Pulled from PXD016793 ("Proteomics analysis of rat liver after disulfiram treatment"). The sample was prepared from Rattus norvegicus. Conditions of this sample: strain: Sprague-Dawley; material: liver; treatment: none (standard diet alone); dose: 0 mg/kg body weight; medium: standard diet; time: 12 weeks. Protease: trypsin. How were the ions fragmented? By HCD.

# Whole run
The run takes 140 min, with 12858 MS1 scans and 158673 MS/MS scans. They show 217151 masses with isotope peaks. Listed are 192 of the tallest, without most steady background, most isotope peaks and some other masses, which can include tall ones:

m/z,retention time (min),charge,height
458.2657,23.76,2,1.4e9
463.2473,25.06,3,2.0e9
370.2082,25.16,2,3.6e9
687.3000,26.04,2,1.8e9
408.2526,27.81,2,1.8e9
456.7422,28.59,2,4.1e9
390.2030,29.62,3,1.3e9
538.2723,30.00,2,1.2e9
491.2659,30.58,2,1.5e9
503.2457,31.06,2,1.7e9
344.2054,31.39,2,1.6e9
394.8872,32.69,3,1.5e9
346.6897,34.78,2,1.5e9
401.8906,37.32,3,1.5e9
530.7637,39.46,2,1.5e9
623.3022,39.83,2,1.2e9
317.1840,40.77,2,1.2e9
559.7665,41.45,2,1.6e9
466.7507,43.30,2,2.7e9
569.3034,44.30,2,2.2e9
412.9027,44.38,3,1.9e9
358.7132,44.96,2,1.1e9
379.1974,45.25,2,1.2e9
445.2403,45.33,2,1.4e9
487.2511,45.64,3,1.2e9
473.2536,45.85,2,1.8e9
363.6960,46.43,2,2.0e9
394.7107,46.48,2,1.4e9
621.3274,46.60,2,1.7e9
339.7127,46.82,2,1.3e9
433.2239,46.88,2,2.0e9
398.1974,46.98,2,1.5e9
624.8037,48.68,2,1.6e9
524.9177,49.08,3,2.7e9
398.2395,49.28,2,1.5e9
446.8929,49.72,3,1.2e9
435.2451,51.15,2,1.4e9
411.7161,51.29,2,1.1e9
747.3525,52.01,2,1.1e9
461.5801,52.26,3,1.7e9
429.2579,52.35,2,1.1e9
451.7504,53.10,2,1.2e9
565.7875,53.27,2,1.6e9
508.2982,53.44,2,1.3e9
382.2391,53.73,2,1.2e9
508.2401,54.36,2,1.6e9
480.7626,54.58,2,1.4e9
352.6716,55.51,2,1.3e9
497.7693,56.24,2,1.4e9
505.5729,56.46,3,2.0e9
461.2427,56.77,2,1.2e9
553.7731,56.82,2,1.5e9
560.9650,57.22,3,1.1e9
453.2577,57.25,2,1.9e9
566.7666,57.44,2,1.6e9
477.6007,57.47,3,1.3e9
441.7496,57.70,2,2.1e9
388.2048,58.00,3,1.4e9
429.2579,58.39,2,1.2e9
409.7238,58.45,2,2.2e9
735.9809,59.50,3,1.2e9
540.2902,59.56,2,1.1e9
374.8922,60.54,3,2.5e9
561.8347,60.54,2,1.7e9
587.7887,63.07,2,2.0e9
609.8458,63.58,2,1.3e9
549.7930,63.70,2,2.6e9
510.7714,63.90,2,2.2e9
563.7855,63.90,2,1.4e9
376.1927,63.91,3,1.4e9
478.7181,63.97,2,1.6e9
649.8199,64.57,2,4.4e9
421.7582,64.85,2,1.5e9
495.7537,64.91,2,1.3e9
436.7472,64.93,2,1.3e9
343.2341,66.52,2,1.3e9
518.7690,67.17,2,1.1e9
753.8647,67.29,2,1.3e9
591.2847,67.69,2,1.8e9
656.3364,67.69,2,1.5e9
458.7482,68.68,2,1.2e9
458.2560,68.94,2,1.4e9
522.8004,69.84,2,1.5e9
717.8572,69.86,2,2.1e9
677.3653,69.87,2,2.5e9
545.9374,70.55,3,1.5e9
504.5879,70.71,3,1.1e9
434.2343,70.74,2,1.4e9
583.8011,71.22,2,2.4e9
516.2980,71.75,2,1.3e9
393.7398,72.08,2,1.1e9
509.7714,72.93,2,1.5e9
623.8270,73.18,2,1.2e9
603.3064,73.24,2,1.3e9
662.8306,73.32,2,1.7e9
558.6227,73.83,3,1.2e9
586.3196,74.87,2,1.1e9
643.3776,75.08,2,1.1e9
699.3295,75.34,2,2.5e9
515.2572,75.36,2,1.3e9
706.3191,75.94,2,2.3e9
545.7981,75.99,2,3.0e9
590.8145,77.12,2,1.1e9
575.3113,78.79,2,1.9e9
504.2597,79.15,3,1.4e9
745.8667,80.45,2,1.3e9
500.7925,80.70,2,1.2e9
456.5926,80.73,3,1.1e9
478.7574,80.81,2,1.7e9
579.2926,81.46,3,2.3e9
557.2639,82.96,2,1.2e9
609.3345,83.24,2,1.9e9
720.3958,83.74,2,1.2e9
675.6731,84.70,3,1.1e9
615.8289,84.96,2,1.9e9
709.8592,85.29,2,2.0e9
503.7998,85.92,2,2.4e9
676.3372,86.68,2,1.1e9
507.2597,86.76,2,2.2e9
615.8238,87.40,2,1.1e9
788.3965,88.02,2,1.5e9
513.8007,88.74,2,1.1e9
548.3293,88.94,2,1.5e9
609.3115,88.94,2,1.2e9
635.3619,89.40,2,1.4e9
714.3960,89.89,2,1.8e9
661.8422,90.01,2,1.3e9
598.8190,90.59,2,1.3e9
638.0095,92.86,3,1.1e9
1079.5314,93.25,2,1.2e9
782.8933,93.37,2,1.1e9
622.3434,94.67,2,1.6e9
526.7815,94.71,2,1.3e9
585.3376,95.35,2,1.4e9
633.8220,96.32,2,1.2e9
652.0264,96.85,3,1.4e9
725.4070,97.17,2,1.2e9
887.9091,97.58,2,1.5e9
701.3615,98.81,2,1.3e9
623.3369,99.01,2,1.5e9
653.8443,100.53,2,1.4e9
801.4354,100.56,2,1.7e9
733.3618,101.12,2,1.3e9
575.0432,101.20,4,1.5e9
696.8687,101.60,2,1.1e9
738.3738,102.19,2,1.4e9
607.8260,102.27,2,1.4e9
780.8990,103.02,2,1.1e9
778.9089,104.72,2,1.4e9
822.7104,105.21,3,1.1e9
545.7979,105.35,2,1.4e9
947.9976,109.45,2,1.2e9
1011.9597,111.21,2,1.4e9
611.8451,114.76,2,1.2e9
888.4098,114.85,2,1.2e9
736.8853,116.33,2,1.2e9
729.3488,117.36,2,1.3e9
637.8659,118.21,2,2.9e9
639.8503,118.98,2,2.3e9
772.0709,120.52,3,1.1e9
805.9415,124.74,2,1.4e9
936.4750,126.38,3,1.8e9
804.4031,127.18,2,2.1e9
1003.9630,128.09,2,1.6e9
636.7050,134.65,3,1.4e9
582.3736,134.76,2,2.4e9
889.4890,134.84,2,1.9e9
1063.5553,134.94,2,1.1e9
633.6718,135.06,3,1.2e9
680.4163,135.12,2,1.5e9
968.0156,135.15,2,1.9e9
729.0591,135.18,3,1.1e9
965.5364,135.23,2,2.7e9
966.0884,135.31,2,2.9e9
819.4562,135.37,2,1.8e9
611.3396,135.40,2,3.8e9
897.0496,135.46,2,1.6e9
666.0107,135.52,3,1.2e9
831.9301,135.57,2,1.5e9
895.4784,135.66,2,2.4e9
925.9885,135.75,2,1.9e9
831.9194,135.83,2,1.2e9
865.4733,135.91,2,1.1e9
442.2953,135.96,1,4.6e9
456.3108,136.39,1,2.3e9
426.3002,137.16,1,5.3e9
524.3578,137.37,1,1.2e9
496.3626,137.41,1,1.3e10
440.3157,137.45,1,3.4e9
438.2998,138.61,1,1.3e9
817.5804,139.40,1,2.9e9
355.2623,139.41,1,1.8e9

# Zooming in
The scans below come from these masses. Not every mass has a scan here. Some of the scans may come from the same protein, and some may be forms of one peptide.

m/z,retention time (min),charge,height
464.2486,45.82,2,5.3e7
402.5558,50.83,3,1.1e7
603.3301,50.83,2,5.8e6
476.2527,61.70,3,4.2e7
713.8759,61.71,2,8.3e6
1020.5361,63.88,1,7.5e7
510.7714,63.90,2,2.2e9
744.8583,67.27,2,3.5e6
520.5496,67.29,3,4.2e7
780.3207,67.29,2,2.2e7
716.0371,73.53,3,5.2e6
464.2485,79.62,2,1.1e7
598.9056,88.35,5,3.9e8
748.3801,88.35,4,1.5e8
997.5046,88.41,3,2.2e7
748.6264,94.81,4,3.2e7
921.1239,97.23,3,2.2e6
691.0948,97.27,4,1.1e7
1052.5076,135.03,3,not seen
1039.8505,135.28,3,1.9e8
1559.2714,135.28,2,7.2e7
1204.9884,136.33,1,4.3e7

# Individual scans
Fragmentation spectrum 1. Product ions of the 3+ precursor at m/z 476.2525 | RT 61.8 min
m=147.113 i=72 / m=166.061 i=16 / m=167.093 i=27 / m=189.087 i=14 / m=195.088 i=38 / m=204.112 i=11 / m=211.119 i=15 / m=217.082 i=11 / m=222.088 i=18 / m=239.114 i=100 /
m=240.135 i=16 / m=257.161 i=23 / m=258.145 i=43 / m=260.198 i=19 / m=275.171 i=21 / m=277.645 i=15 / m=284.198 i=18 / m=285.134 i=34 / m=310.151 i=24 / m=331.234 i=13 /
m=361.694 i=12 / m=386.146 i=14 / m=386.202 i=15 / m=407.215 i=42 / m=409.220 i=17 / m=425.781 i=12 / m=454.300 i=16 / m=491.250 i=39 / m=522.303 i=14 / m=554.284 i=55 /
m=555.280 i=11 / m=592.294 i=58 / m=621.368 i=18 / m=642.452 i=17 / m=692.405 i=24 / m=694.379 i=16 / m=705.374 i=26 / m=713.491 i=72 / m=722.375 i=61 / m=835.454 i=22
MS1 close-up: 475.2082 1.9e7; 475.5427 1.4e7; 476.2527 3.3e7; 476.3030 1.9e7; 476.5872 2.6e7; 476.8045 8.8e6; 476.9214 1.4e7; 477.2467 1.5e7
Candidates, best first:
  (+42.01)-AHRFPALTSEQK [0.99]
Peak labels: 147.113 = y1, 722.375 = b6, 592.294 = y5, 554.284 = b4, 258.145 = y2-NH3, 407.215 = b3, 491.250 = y4, 705.374 = y6, 257.161 = y2-H2O, 835.454 = b7, 275.171 = y2, 694.379 = a6, 386.202 = y3-H2O, 277.645 = b4++, 189.087 = int TS, 361.694 = b6++, 217.082 = int SE, 204.112 = b3++

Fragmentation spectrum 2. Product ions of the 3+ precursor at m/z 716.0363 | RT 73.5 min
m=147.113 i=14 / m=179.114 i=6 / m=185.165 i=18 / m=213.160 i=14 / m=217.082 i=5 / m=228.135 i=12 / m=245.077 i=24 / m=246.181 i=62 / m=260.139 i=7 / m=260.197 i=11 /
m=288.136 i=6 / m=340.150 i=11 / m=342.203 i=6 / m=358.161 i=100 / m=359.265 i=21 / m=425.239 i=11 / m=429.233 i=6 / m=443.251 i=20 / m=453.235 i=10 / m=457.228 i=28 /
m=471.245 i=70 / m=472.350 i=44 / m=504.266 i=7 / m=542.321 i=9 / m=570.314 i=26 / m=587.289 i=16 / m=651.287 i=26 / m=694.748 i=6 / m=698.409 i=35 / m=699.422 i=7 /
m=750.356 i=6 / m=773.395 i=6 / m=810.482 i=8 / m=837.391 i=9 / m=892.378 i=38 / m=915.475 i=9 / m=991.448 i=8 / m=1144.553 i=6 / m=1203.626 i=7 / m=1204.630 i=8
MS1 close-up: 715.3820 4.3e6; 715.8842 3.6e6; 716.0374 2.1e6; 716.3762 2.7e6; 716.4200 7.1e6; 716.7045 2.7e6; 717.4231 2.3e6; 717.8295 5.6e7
Candidates, best first:
  IVANGK(+57.02)GILAADESVGTM(+15.99)GNR [0.35]
Peak labels: 651.287 = y6, 185.165 = a2, 587.289 = y6-CH4SO, 213.160 = b2, 837.391 = y8, 810.482 = b8, 773.395 = y8-CH4SO, 750.356 = y7

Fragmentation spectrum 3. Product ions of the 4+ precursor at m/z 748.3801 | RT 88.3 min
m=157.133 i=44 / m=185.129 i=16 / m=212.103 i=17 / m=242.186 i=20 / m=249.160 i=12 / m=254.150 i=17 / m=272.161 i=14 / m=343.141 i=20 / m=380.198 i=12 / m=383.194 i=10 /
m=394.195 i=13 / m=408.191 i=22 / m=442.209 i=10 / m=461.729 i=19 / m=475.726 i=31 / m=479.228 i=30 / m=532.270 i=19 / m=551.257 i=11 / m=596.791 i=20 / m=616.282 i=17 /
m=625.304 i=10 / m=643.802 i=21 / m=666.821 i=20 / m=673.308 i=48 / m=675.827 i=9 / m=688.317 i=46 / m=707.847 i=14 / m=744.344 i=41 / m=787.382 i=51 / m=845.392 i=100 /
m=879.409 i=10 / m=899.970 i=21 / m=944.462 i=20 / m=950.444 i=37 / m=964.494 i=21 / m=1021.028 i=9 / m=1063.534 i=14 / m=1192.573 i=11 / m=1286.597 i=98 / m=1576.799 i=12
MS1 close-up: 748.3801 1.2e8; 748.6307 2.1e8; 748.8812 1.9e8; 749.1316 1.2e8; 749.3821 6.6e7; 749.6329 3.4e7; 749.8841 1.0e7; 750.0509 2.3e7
Candidates, best first:
  ALNDHHVYLEGTLLKPNMVTAGHAC(+57.02)TK [0.99]
Peak labels: 845.392 = y8, 1286.597 = y12, 787.382 = b7, 673.308 = y6, 688.317 = b6, 157.133 = a2, 744.344 = y7, 950.444 = b8, 475.726 = b8++, 479.228 = y4, 408.191 = y3, 643.802 = y12++, 964.494 = y18++, 899.970 = y17++, 343.141 = int PNM, 944.462 = y9, 242.186 = int LK, 596.791 = b10++, 666.821 = b12-H2O++, 532.270 = b9++, 616.282 = y5, 212.103 = int PN, 254.150 = int GTL-H2O, 185.129 = b2, 1063.534 = b9, 272.161 = int GTL, 707.847 = y13++, 394.195 = b7++, 1576.799 = b14, 1192.573 = b10, 551.257 = b5, 442.209 = int PNMV, 625.304 = b11++, 1021.028 = y19++, 675.827 = b12++

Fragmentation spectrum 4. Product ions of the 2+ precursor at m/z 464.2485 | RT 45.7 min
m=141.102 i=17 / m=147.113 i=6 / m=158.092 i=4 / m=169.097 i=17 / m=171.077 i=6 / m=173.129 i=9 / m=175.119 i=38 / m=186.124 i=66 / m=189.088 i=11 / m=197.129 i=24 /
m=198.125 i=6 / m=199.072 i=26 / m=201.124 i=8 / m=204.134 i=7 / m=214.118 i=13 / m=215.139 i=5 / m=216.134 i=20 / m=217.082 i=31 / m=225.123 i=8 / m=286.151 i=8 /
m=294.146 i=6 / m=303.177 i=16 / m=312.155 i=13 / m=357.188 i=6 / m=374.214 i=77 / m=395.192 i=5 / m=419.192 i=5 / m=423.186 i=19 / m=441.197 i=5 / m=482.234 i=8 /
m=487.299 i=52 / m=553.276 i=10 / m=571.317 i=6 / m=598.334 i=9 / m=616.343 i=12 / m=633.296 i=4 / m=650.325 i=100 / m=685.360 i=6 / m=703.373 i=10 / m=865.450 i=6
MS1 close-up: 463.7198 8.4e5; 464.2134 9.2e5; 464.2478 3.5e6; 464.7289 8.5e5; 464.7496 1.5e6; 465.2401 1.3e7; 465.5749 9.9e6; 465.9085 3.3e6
Candidates, best first:
  (-18.01)-ELSEIAQR [0.75]
Peak labels: 374.214 = y3, 487.299 = y4, 175.119 = y1, 217.082 = int SE, 199.072 = int SE-H2O, 197.129 = a2, 423.186 = b4-H2O, 303.177 = y2, 312.155 = b3, 616.343 = y5, 189.088 = int SE-CO, 703.373 = y6, 173.129 = int LS-CO, 598.334 = y5-H2O, 225.123 = b2, 201.124 = int LS, 286.151 = y2-NH3, 357.188 = y3-NH3, 685.360 = y6-H2O, 294.146 = b3-H2O, 441.197 = b4, 158.092 = y1-NH3

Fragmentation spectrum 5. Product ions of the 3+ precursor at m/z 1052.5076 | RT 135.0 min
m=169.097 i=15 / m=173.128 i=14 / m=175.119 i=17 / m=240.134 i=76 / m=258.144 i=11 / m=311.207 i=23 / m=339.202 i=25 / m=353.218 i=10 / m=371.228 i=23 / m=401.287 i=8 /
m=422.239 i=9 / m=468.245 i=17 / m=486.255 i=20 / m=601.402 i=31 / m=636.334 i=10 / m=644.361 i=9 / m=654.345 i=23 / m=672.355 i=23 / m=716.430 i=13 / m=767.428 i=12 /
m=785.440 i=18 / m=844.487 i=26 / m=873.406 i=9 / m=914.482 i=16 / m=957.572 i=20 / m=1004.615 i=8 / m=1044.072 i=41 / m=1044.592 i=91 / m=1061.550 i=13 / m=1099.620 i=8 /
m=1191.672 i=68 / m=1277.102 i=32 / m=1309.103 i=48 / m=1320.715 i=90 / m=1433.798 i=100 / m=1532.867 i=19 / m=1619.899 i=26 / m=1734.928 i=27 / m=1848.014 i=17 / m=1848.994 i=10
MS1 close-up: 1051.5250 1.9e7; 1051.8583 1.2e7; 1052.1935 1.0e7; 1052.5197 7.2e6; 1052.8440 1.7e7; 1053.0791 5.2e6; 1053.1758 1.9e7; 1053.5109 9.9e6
Candidates, best first: no confident match

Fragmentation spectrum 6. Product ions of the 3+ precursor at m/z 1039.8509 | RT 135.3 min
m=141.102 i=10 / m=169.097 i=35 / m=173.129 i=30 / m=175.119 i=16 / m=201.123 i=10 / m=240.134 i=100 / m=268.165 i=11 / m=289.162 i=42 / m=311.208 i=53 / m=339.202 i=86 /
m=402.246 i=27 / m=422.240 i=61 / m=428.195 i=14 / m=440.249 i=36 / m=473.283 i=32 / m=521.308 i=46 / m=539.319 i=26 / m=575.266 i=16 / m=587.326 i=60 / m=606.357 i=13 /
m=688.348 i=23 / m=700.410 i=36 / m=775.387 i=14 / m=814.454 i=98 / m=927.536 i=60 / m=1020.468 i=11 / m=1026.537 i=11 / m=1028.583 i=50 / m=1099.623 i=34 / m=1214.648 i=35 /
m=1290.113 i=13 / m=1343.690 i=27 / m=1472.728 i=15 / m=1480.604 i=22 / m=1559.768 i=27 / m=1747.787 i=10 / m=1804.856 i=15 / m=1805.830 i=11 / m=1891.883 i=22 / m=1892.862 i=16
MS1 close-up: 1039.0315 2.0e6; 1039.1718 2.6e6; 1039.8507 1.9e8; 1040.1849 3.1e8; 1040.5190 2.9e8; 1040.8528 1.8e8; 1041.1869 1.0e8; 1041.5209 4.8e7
Candidates, best first:
  TVPAAVPGIC(+57.02)FLSGGMSEEDATLNLNAINR [0.99]
Peak labels: 240.134 = int PAA, 814.454 = y7, 339.202 = int VPAA, 422.240 = b5-H2O, 587.326 = y5, 927.536 = y8, 1028.583 = y9, 521.308 = b6-H2O, 289.162 = y2, 440.249 = b5, 700.410 = y6, 169.097 = int PA, 1214.648 = y11, 1099.623 = y10, 473.283 = y4, 173.129 = a2, 1559.768 = y14, 1343.690 = y12, 402.246 = y3, 539.319 = b6, 688.348 = int PGIC(+57.02)FL, 1891.883 = y18, 575.266 = int PGIC(+57.02)F, 175.119 = y1, 1804.856 = y17, 1472.728 = y13, 428.195 = int PGIC(+57.02), 1290.113 = y24++, 268.165 = int VPA, 141.102 = int PA-CO, 201.123 = b2

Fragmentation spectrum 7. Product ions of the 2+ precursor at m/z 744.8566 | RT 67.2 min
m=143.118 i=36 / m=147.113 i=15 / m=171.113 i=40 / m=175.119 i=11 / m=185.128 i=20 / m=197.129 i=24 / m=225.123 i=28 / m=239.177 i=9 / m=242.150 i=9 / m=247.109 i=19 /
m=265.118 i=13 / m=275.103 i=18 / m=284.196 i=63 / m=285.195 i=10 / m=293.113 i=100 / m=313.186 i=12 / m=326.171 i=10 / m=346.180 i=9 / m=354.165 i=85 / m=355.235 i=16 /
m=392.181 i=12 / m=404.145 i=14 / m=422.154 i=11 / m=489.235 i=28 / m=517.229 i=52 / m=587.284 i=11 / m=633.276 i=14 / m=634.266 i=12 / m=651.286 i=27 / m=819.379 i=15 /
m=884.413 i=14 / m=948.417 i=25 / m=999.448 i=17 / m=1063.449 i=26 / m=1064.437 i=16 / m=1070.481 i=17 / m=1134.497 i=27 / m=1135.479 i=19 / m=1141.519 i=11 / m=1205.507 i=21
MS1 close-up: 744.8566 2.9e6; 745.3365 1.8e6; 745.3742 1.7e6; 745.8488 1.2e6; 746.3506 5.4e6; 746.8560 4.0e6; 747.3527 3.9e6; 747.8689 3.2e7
Candidates, best first:
  GILAADES(-18.01)VGTM(+15.99)GNR [0.70]
  GILAADESVGT(-18.01)M(+15.99)GNR [0.15]
Peak labels for the leading candidate: 284.196 = b3, 171.113 = b2, 143.118 = a2, 1134.497 = y11, 651.286 = y6, 1063.449 = y10, 948.417 = y9, 1205.507 = y12, 999.448 = y10-CH4SO, 1070.481 = y11-CH4SO, 355.235 = b4, 819.379 = y8, 633.276 = y6-H2O, 634.266 = y6-NH3, 1141.519 = y12-CH4SO, 175.119 = y1, 346.180 = y3

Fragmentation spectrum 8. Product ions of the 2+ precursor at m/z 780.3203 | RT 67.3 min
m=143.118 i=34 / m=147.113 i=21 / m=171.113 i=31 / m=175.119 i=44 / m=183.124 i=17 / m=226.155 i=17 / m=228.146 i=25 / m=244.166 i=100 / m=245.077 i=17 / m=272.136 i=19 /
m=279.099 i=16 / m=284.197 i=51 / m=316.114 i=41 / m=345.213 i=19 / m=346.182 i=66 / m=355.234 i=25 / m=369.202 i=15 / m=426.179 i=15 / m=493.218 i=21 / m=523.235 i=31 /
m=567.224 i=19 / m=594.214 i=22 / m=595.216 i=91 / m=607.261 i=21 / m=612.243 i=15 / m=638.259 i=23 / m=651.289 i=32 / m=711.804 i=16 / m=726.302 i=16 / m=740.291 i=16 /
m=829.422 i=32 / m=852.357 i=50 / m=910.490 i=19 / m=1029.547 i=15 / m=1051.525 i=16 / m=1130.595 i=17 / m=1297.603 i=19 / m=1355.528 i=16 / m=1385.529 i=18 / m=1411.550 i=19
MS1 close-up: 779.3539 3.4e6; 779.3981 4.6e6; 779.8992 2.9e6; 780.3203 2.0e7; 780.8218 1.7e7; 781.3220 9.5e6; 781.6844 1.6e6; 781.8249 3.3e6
Candidates, best first:
  GILAADESVGTM(+15.99)GNR, carrying an iron(III) ion in place of three protons (+52.911 Da) at an undetermined site [0.90]
Peak labels: 346.182 = y3, 284.197 = b3, 175.119 = y1, 143.118 = a2, 651.289 = y6, 171.113 = b2, 355.234 = b4, 594.214 = b6, 493.218 = y4, 272.136 = y2-NH3, 1385.529 = b14

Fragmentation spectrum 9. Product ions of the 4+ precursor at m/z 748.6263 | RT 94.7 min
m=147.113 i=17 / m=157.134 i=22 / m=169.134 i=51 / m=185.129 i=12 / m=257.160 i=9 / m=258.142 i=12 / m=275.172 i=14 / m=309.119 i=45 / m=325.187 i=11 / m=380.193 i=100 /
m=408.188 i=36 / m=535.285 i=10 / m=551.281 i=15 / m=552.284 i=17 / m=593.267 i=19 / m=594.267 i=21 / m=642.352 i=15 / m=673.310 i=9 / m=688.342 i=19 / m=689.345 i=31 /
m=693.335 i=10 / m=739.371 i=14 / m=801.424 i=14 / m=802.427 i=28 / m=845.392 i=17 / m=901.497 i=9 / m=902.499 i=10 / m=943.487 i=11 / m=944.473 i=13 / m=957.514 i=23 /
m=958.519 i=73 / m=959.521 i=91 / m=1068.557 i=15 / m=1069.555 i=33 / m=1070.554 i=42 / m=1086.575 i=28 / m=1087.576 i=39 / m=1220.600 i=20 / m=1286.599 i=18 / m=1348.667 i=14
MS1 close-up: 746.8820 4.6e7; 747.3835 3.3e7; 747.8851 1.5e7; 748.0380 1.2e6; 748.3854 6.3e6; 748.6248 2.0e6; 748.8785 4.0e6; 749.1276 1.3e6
Relative to scan 3, the neutral mass is about 0.98 Da heavier. Shared peaks include scan 3's b2, y3, y6, y8, y9 and y12.
Candidates, best first:
  ALN(+0.98)DHHVYLEGTLLKPNMVTAGHAC(+57.02)TK [0.60]
  ALNDHHVYLEGTLLKPNMVTAGHAC(+57.02)TK picked at isotope +1 [0.15]
Peak labels for the leading candidate: 408.188 = y3, 157.134 = a2, 1286.599 = y12, 147.113 = y1, 845.392 = y8, 944.473 = y9, 185.129 = b2, 673.310 = y6

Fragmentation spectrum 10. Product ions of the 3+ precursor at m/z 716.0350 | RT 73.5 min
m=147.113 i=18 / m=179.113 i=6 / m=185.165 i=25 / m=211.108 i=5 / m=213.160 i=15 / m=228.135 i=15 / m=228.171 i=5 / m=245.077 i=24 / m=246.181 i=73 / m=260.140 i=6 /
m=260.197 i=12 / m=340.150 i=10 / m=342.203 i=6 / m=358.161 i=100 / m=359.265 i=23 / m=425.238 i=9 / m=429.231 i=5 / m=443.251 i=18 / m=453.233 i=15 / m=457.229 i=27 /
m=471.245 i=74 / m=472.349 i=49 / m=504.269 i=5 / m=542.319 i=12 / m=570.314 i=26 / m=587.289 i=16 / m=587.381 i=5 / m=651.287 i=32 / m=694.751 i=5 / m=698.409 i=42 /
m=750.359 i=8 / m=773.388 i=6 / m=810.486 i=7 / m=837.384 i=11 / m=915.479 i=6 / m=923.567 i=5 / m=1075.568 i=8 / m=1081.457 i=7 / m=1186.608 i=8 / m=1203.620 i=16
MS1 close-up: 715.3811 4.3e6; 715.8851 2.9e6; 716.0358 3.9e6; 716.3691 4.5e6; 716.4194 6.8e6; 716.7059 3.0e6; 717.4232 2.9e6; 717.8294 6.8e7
Candidates, best first:
  IVANGK(+57.02)GILAADESVGTM(+15.99)GNR [0.35]
Peak labels: 651.287 = y6, 185.165 = a2, 587.289 = y6-CH4SO, 213.160 = b2, 837.384 = y8, 750.359 = y7, 810.486 = b8, 1081.457 = y10, 773.388 = y8-CH4SO, 923.567 = b9

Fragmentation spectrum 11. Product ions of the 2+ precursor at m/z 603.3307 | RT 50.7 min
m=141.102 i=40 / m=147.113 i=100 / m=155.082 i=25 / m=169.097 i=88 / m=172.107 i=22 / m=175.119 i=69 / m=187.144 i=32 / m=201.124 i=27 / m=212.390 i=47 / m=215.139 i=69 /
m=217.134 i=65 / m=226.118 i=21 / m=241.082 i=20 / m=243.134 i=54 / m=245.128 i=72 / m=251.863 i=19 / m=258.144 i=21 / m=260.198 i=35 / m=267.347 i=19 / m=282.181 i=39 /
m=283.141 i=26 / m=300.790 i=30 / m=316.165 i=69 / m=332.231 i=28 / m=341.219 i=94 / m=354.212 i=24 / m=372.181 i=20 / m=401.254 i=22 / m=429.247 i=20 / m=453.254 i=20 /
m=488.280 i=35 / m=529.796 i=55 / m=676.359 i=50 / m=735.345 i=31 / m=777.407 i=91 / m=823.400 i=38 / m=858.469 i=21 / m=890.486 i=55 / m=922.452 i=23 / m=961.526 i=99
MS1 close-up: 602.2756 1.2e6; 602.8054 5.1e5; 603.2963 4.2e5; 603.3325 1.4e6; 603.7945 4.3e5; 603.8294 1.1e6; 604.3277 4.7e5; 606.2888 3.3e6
Candidates, best first:
  FPALTSEQK(+57.02)K [0.75]
Peak labels: 147.113 = y1, 961.526 = y8, 777.407 = y6, 169.097 = int PA, 245.128 = b2, 316.165 = b3, 215.139 = int LT, 217.134 = a2, 529.796 = y9++, 890.486 = y7, 676.359 = y5, 141.102 = int PA-CO, 282.181 = int PAL, 187.144 = int LT-CO, 332.231 = y2, 401.254 = a4, 429.247 = b4

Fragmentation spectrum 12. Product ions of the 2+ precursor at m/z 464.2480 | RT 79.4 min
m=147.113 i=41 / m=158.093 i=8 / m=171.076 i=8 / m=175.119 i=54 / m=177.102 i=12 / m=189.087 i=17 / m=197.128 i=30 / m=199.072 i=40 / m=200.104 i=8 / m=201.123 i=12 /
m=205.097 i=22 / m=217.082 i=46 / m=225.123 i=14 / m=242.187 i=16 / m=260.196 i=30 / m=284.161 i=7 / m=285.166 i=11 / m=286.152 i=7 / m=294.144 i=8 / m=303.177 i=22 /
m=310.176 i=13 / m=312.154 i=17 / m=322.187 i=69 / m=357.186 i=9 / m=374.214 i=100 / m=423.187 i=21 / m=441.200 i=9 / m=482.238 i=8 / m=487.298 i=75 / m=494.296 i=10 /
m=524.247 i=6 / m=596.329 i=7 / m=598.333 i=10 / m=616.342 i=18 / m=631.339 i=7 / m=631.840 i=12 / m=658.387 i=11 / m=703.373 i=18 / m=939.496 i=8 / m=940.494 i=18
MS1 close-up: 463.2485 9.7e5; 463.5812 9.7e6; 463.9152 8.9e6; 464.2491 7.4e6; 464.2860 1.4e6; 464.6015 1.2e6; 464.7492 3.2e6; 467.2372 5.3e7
Candidates, best first:
  (-18.01)-ELSEIAQR [0.75]
Peak labels: 374.214 = y3, 487.298 = y4, 175.119 = y1, 217.082 = int SE, 199.072 = int SE-H2O, 197.128 = a2, 303.177 = y2, 423.187 = b4-H2O, 616.342 = y5, 703.373 = y6, 189.087 = int SE-CO, 312.154 = b3, 225.123 = b2, 201.123 = int LS, 285.166 = y2-H2O, 598.333 = y5-H2O, 357.186 = y3-NH3, 441.200 = b4, 158.093 = y1-NH3, 294.144 = b3-H2O, 200.104 = int AQ, 284.161 = a3, 286.152 = y2-NH3

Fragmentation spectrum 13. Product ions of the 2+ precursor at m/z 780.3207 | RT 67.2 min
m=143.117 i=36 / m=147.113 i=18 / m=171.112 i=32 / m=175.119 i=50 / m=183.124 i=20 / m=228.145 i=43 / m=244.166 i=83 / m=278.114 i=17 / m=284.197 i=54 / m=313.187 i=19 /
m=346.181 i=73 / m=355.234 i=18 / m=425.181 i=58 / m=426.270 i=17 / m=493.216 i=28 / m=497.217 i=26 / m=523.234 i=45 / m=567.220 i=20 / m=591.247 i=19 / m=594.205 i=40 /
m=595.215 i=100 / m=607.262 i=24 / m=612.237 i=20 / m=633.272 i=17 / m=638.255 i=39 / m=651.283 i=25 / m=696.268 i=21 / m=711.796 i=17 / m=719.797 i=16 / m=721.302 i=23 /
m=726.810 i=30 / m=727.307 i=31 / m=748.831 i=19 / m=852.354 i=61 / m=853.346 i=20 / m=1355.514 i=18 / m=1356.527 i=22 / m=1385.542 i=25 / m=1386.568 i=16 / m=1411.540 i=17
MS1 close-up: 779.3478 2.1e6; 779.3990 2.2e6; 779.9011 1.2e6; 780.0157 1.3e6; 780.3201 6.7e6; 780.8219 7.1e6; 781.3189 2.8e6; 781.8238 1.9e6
The same precursor as scan 8 and at about the same time. The peaks in common include scan 8's b3, b4, b6, b14, y1, y3, y4 and y6.
Candidates, best first:
  GILAADESVGTM(+15.99)GNR plus an iron(III) ion in place of three protons (+52.911 Da), site not determined [0.90]
Peak labels: 346.181 = y3, 284.197 = b3, 175.119 = y1, 594.205 = b6, 143.117 = a2, 171.112 = b2, 493.216 = y4, 651.283 = y6, 1385.542 = b14, 355.234 = b4, 426.270 = b5, 633.272 = y6-H2O

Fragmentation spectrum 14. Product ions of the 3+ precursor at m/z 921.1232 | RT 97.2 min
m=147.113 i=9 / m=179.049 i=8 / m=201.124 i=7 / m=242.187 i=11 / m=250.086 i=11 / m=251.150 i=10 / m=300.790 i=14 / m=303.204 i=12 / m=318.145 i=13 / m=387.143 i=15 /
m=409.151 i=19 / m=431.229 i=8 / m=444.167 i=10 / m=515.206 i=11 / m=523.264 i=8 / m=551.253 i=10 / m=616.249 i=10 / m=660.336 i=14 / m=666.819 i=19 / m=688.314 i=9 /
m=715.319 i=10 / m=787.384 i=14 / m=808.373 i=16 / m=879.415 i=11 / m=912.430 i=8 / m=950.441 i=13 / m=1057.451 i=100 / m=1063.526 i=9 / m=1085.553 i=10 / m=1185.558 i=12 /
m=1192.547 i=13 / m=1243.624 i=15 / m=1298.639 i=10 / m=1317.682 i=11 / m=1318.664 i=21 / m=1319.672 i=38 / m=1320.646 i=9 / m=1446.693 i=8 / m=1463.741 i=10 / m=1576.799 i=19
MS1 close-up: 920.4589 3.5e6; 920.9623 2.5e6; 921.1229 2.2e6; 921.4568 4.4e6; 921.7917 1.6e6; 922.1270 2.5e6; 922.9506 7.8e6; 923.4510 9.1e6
Against scan 3, the neutral mass is about 229.14 Da lighter. Shared peaks include scan 3's b5, b6, b7, b8, b9 and b14. Moved by the same mass: that scan's y3 to 179.049 (y1 here), y4 to 250.086 (y2 here), y5 to 387.143 (y3 here), y6 to 444.167 (y4 here), y7 to 515.206 (y5 here).
Candidates, best first:
  ALNDHHVYLEGTLLKPNMVTAGHAC(+57.02) [0.99]
Peak labels: 1057.451 = y10, 1576.799 = b14, 666.819 = b12-H2O++, 387.143 = y3, 787.384 = b7, 950.441 = b8, 1185.558 = y11, 242.187 = int LK, 250.086 = y2, 515.206 = y5, 444.167 = y4, 616.249 = y6, 551.253 = b5, 715.319 = y7, 1298.639 = y12, 1463.741 = b13, 1063.526 = b9, 688.314 = b6, 179.049 = y1, 1446.693 = b13-NH3, 523.264 = b9-H2O++, 201.124 = int VT

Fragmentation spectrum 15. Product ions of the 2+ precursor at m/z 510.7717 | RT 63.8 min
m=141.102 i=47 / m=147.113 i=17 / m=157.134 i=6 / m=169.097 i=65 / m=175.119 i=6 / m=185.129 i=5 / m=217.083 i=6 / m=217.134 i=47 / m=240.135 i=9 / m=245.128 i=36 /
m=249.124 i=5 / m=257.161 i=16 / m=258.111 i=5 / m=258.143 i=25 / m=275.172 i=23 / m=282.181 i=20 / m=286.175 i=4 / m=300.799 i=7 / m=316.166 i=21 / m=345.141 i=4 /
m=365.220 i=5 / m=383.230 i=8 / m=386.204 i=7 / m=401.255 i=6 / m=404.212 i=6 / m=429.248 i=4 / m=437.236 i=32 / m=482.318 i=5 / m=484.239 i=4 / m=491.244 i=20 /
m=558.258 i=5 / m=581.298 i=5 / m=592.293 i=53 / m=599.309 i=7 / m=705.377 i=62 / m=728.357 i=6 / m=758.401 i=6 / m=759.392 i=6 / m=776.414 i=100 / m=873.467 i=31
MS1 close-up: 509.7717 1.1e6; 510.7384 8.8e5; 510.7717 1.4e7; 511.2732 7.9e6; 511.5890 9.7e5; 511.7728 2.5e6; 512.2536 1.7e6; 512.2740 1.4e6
Against scan 1, the neutral mass is about 406.21 Da lighter. Shared peaks include scan 1's y1, y2, y4, y5 and y6. Moved by the same mass: that scan's b6 to 316.166 (b3 here), b7 to 429.248 (b4 here).
Candidates, best first:
  FPALTSEQK [0.99]
Peak labels: 776.414 = y7, 169.097 = int PA, 705.377 = y6, 592.293 = y5, 217.134 = a2, 141.102 = int PA-CO, 245.128 = b2, 437.236 = y8++, 873.467 = y8, 258.143 = y2-NH3, 275.172 = y2, 316.166 = b3, 282.181 = int PAL, 491.244 = y4, 147.113 = y1, 257.161 = y2-H2O, 383.230 = int PALT, 386.204 = y3-H2O, 401.255 = a4, 758.401 = y7-H2O, 728.357 = b7-H2O, 157.134 = int AL-CO, 759.392 = y7-NH3, 404.212 = y3, 217.083 = int SE, 185.129 = int AL, 429.248 = b4, 345.141 = int SEQ, 286.175 = int ALT

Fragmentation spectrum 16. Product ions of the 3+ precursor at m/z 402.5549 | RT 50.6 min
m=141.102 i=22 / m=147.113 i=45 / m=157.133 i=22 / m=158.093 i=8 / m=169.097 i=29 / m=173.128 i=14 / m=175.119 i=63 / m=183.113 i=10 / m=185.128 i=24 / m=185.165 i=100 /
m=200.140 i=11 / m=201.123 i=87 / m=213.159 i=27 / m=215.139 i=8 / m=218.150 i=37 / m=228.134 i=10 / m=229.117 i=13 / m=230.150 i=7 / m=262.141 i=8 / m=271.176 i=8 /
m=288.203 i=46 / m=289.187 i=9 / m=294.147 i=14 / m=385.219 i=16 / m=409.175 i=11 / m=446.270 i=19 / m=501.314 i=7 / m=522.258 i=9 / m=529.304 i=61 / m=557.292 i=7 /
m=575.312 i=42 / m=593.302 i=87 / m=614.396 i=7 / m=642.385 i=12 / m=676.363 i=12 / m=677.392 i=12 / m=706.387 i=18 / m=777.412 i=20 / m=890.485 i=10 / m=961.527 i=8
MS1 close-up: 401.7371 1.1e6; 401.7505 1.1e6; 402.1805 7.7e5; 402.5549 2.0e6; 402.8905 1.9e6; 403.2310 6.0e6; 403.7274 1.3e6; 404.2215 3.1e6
Candidates, best first:
  FPALTSEQK(+57.02)K [0.30]
  FPALTSE(+57.02)QKK [0.05]
Peak labels for the leading candidate: 147.113 = y1, 777.412 = y6, 676.363 = y5, 890.485 = y7, 961.527 = y8

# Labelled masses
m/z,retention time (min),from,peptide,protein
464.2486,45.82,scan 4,(-18.01)-ELSEIAQR (uncertain),"Aldob, if the peptide is right"
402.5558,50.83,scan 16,FPALTSEQK(+57.02)K (only a guess),"Aldob, if the peptide is right"
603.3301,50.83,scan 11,FPALTSEQK(+57.02)K (uncertain),"Aldob, if the peptide is right"
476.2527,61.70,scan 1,(+42.01)-AHRFPALTSEQK,Aldob
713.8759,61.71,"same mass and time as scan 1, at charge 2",(+42.01)-AHRFPALTSEQK,Aldob
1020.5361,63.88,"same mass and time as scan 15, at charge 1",FPALTSEQK,Aldob
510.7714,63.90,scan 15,FPALTSEQK,Aldob
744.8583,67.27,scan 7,GILAADES(-18.01)VGTM(+15.99)GNR (uncertain),"Aldob, if the peptide is right"
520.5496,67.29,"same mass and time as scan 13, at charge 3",GILAADESVGTM(+15.99)GNR with an iron(III) ion in place of three protons (+52.911 Da); the site is not settled,Aldob
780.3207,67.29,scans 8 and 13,"GILAADESVGTM(+15.99)GNR and an iron(III) ion in place of three protons (+52.911 Da), position not fixed by the fragments",Aldob
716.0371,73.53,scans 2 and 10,IVANGK(+57.02)GILAADESVGTM(+15.99)GNR (only a guess),"Aldob, if the peptide is right"
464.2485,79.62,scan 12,(-18.01)-ELSEIAQR (uncertain),"Aldob, if the peptide is right"
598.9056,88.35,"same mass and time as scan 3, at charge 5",ALNDHHVYLEGTLLKPNMVTAGHAC(+57.02)TK,a variant or close relative of Aldob
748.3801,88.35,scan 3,ALNDHHVYLEGTLLKPNMVTAGHAC(+57.02)TK,a variant or close relative of Aldob
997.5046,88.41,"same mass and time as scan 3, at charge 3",ALNDHHVYLEGTLLKPNMVTAGHAC(+57.02)TK,a variant or close relative of Aldob
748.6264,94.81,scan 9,ALN(+0.98)DHHVYLEGTLLKPNMVTAGHAC(+57.02)TK (uncertain),"a variant or close relative of Aldob, if the peptide is right"
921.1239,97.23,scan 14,ALNDHHVYLEGTLLKPNMVTAGHAC(+57.02),a variant or close relative of Aldob
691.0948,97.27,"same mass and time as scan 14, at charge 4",ALNDHHVYLEGTLLKPNMVTAGHAC(+57.02),a variant or close relative of Aldob
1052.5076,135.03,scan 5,not assigned,-
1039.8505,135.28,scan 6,TVPAAVPGIC(+57.02)FLSGGMSEEDATLNLNAINR,a variant or close relative of Aldob
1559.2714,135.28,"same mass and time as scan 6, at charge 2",TVPAAVPGIC(+57.02)FLSGGMSEEDATLNLNAINR,a variant or close relative of Aldob
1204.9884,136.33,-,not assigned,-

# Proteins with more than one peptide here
- Scans 1, 3, 6, 8, 13, 14 and 15: 6 peptides of Fructose-bisphosphate aldolase B (Aldob, P00884) or of its close relatives. Scans 2, 4, 7, 9, 10, 11, 12 and 16 may belong here too.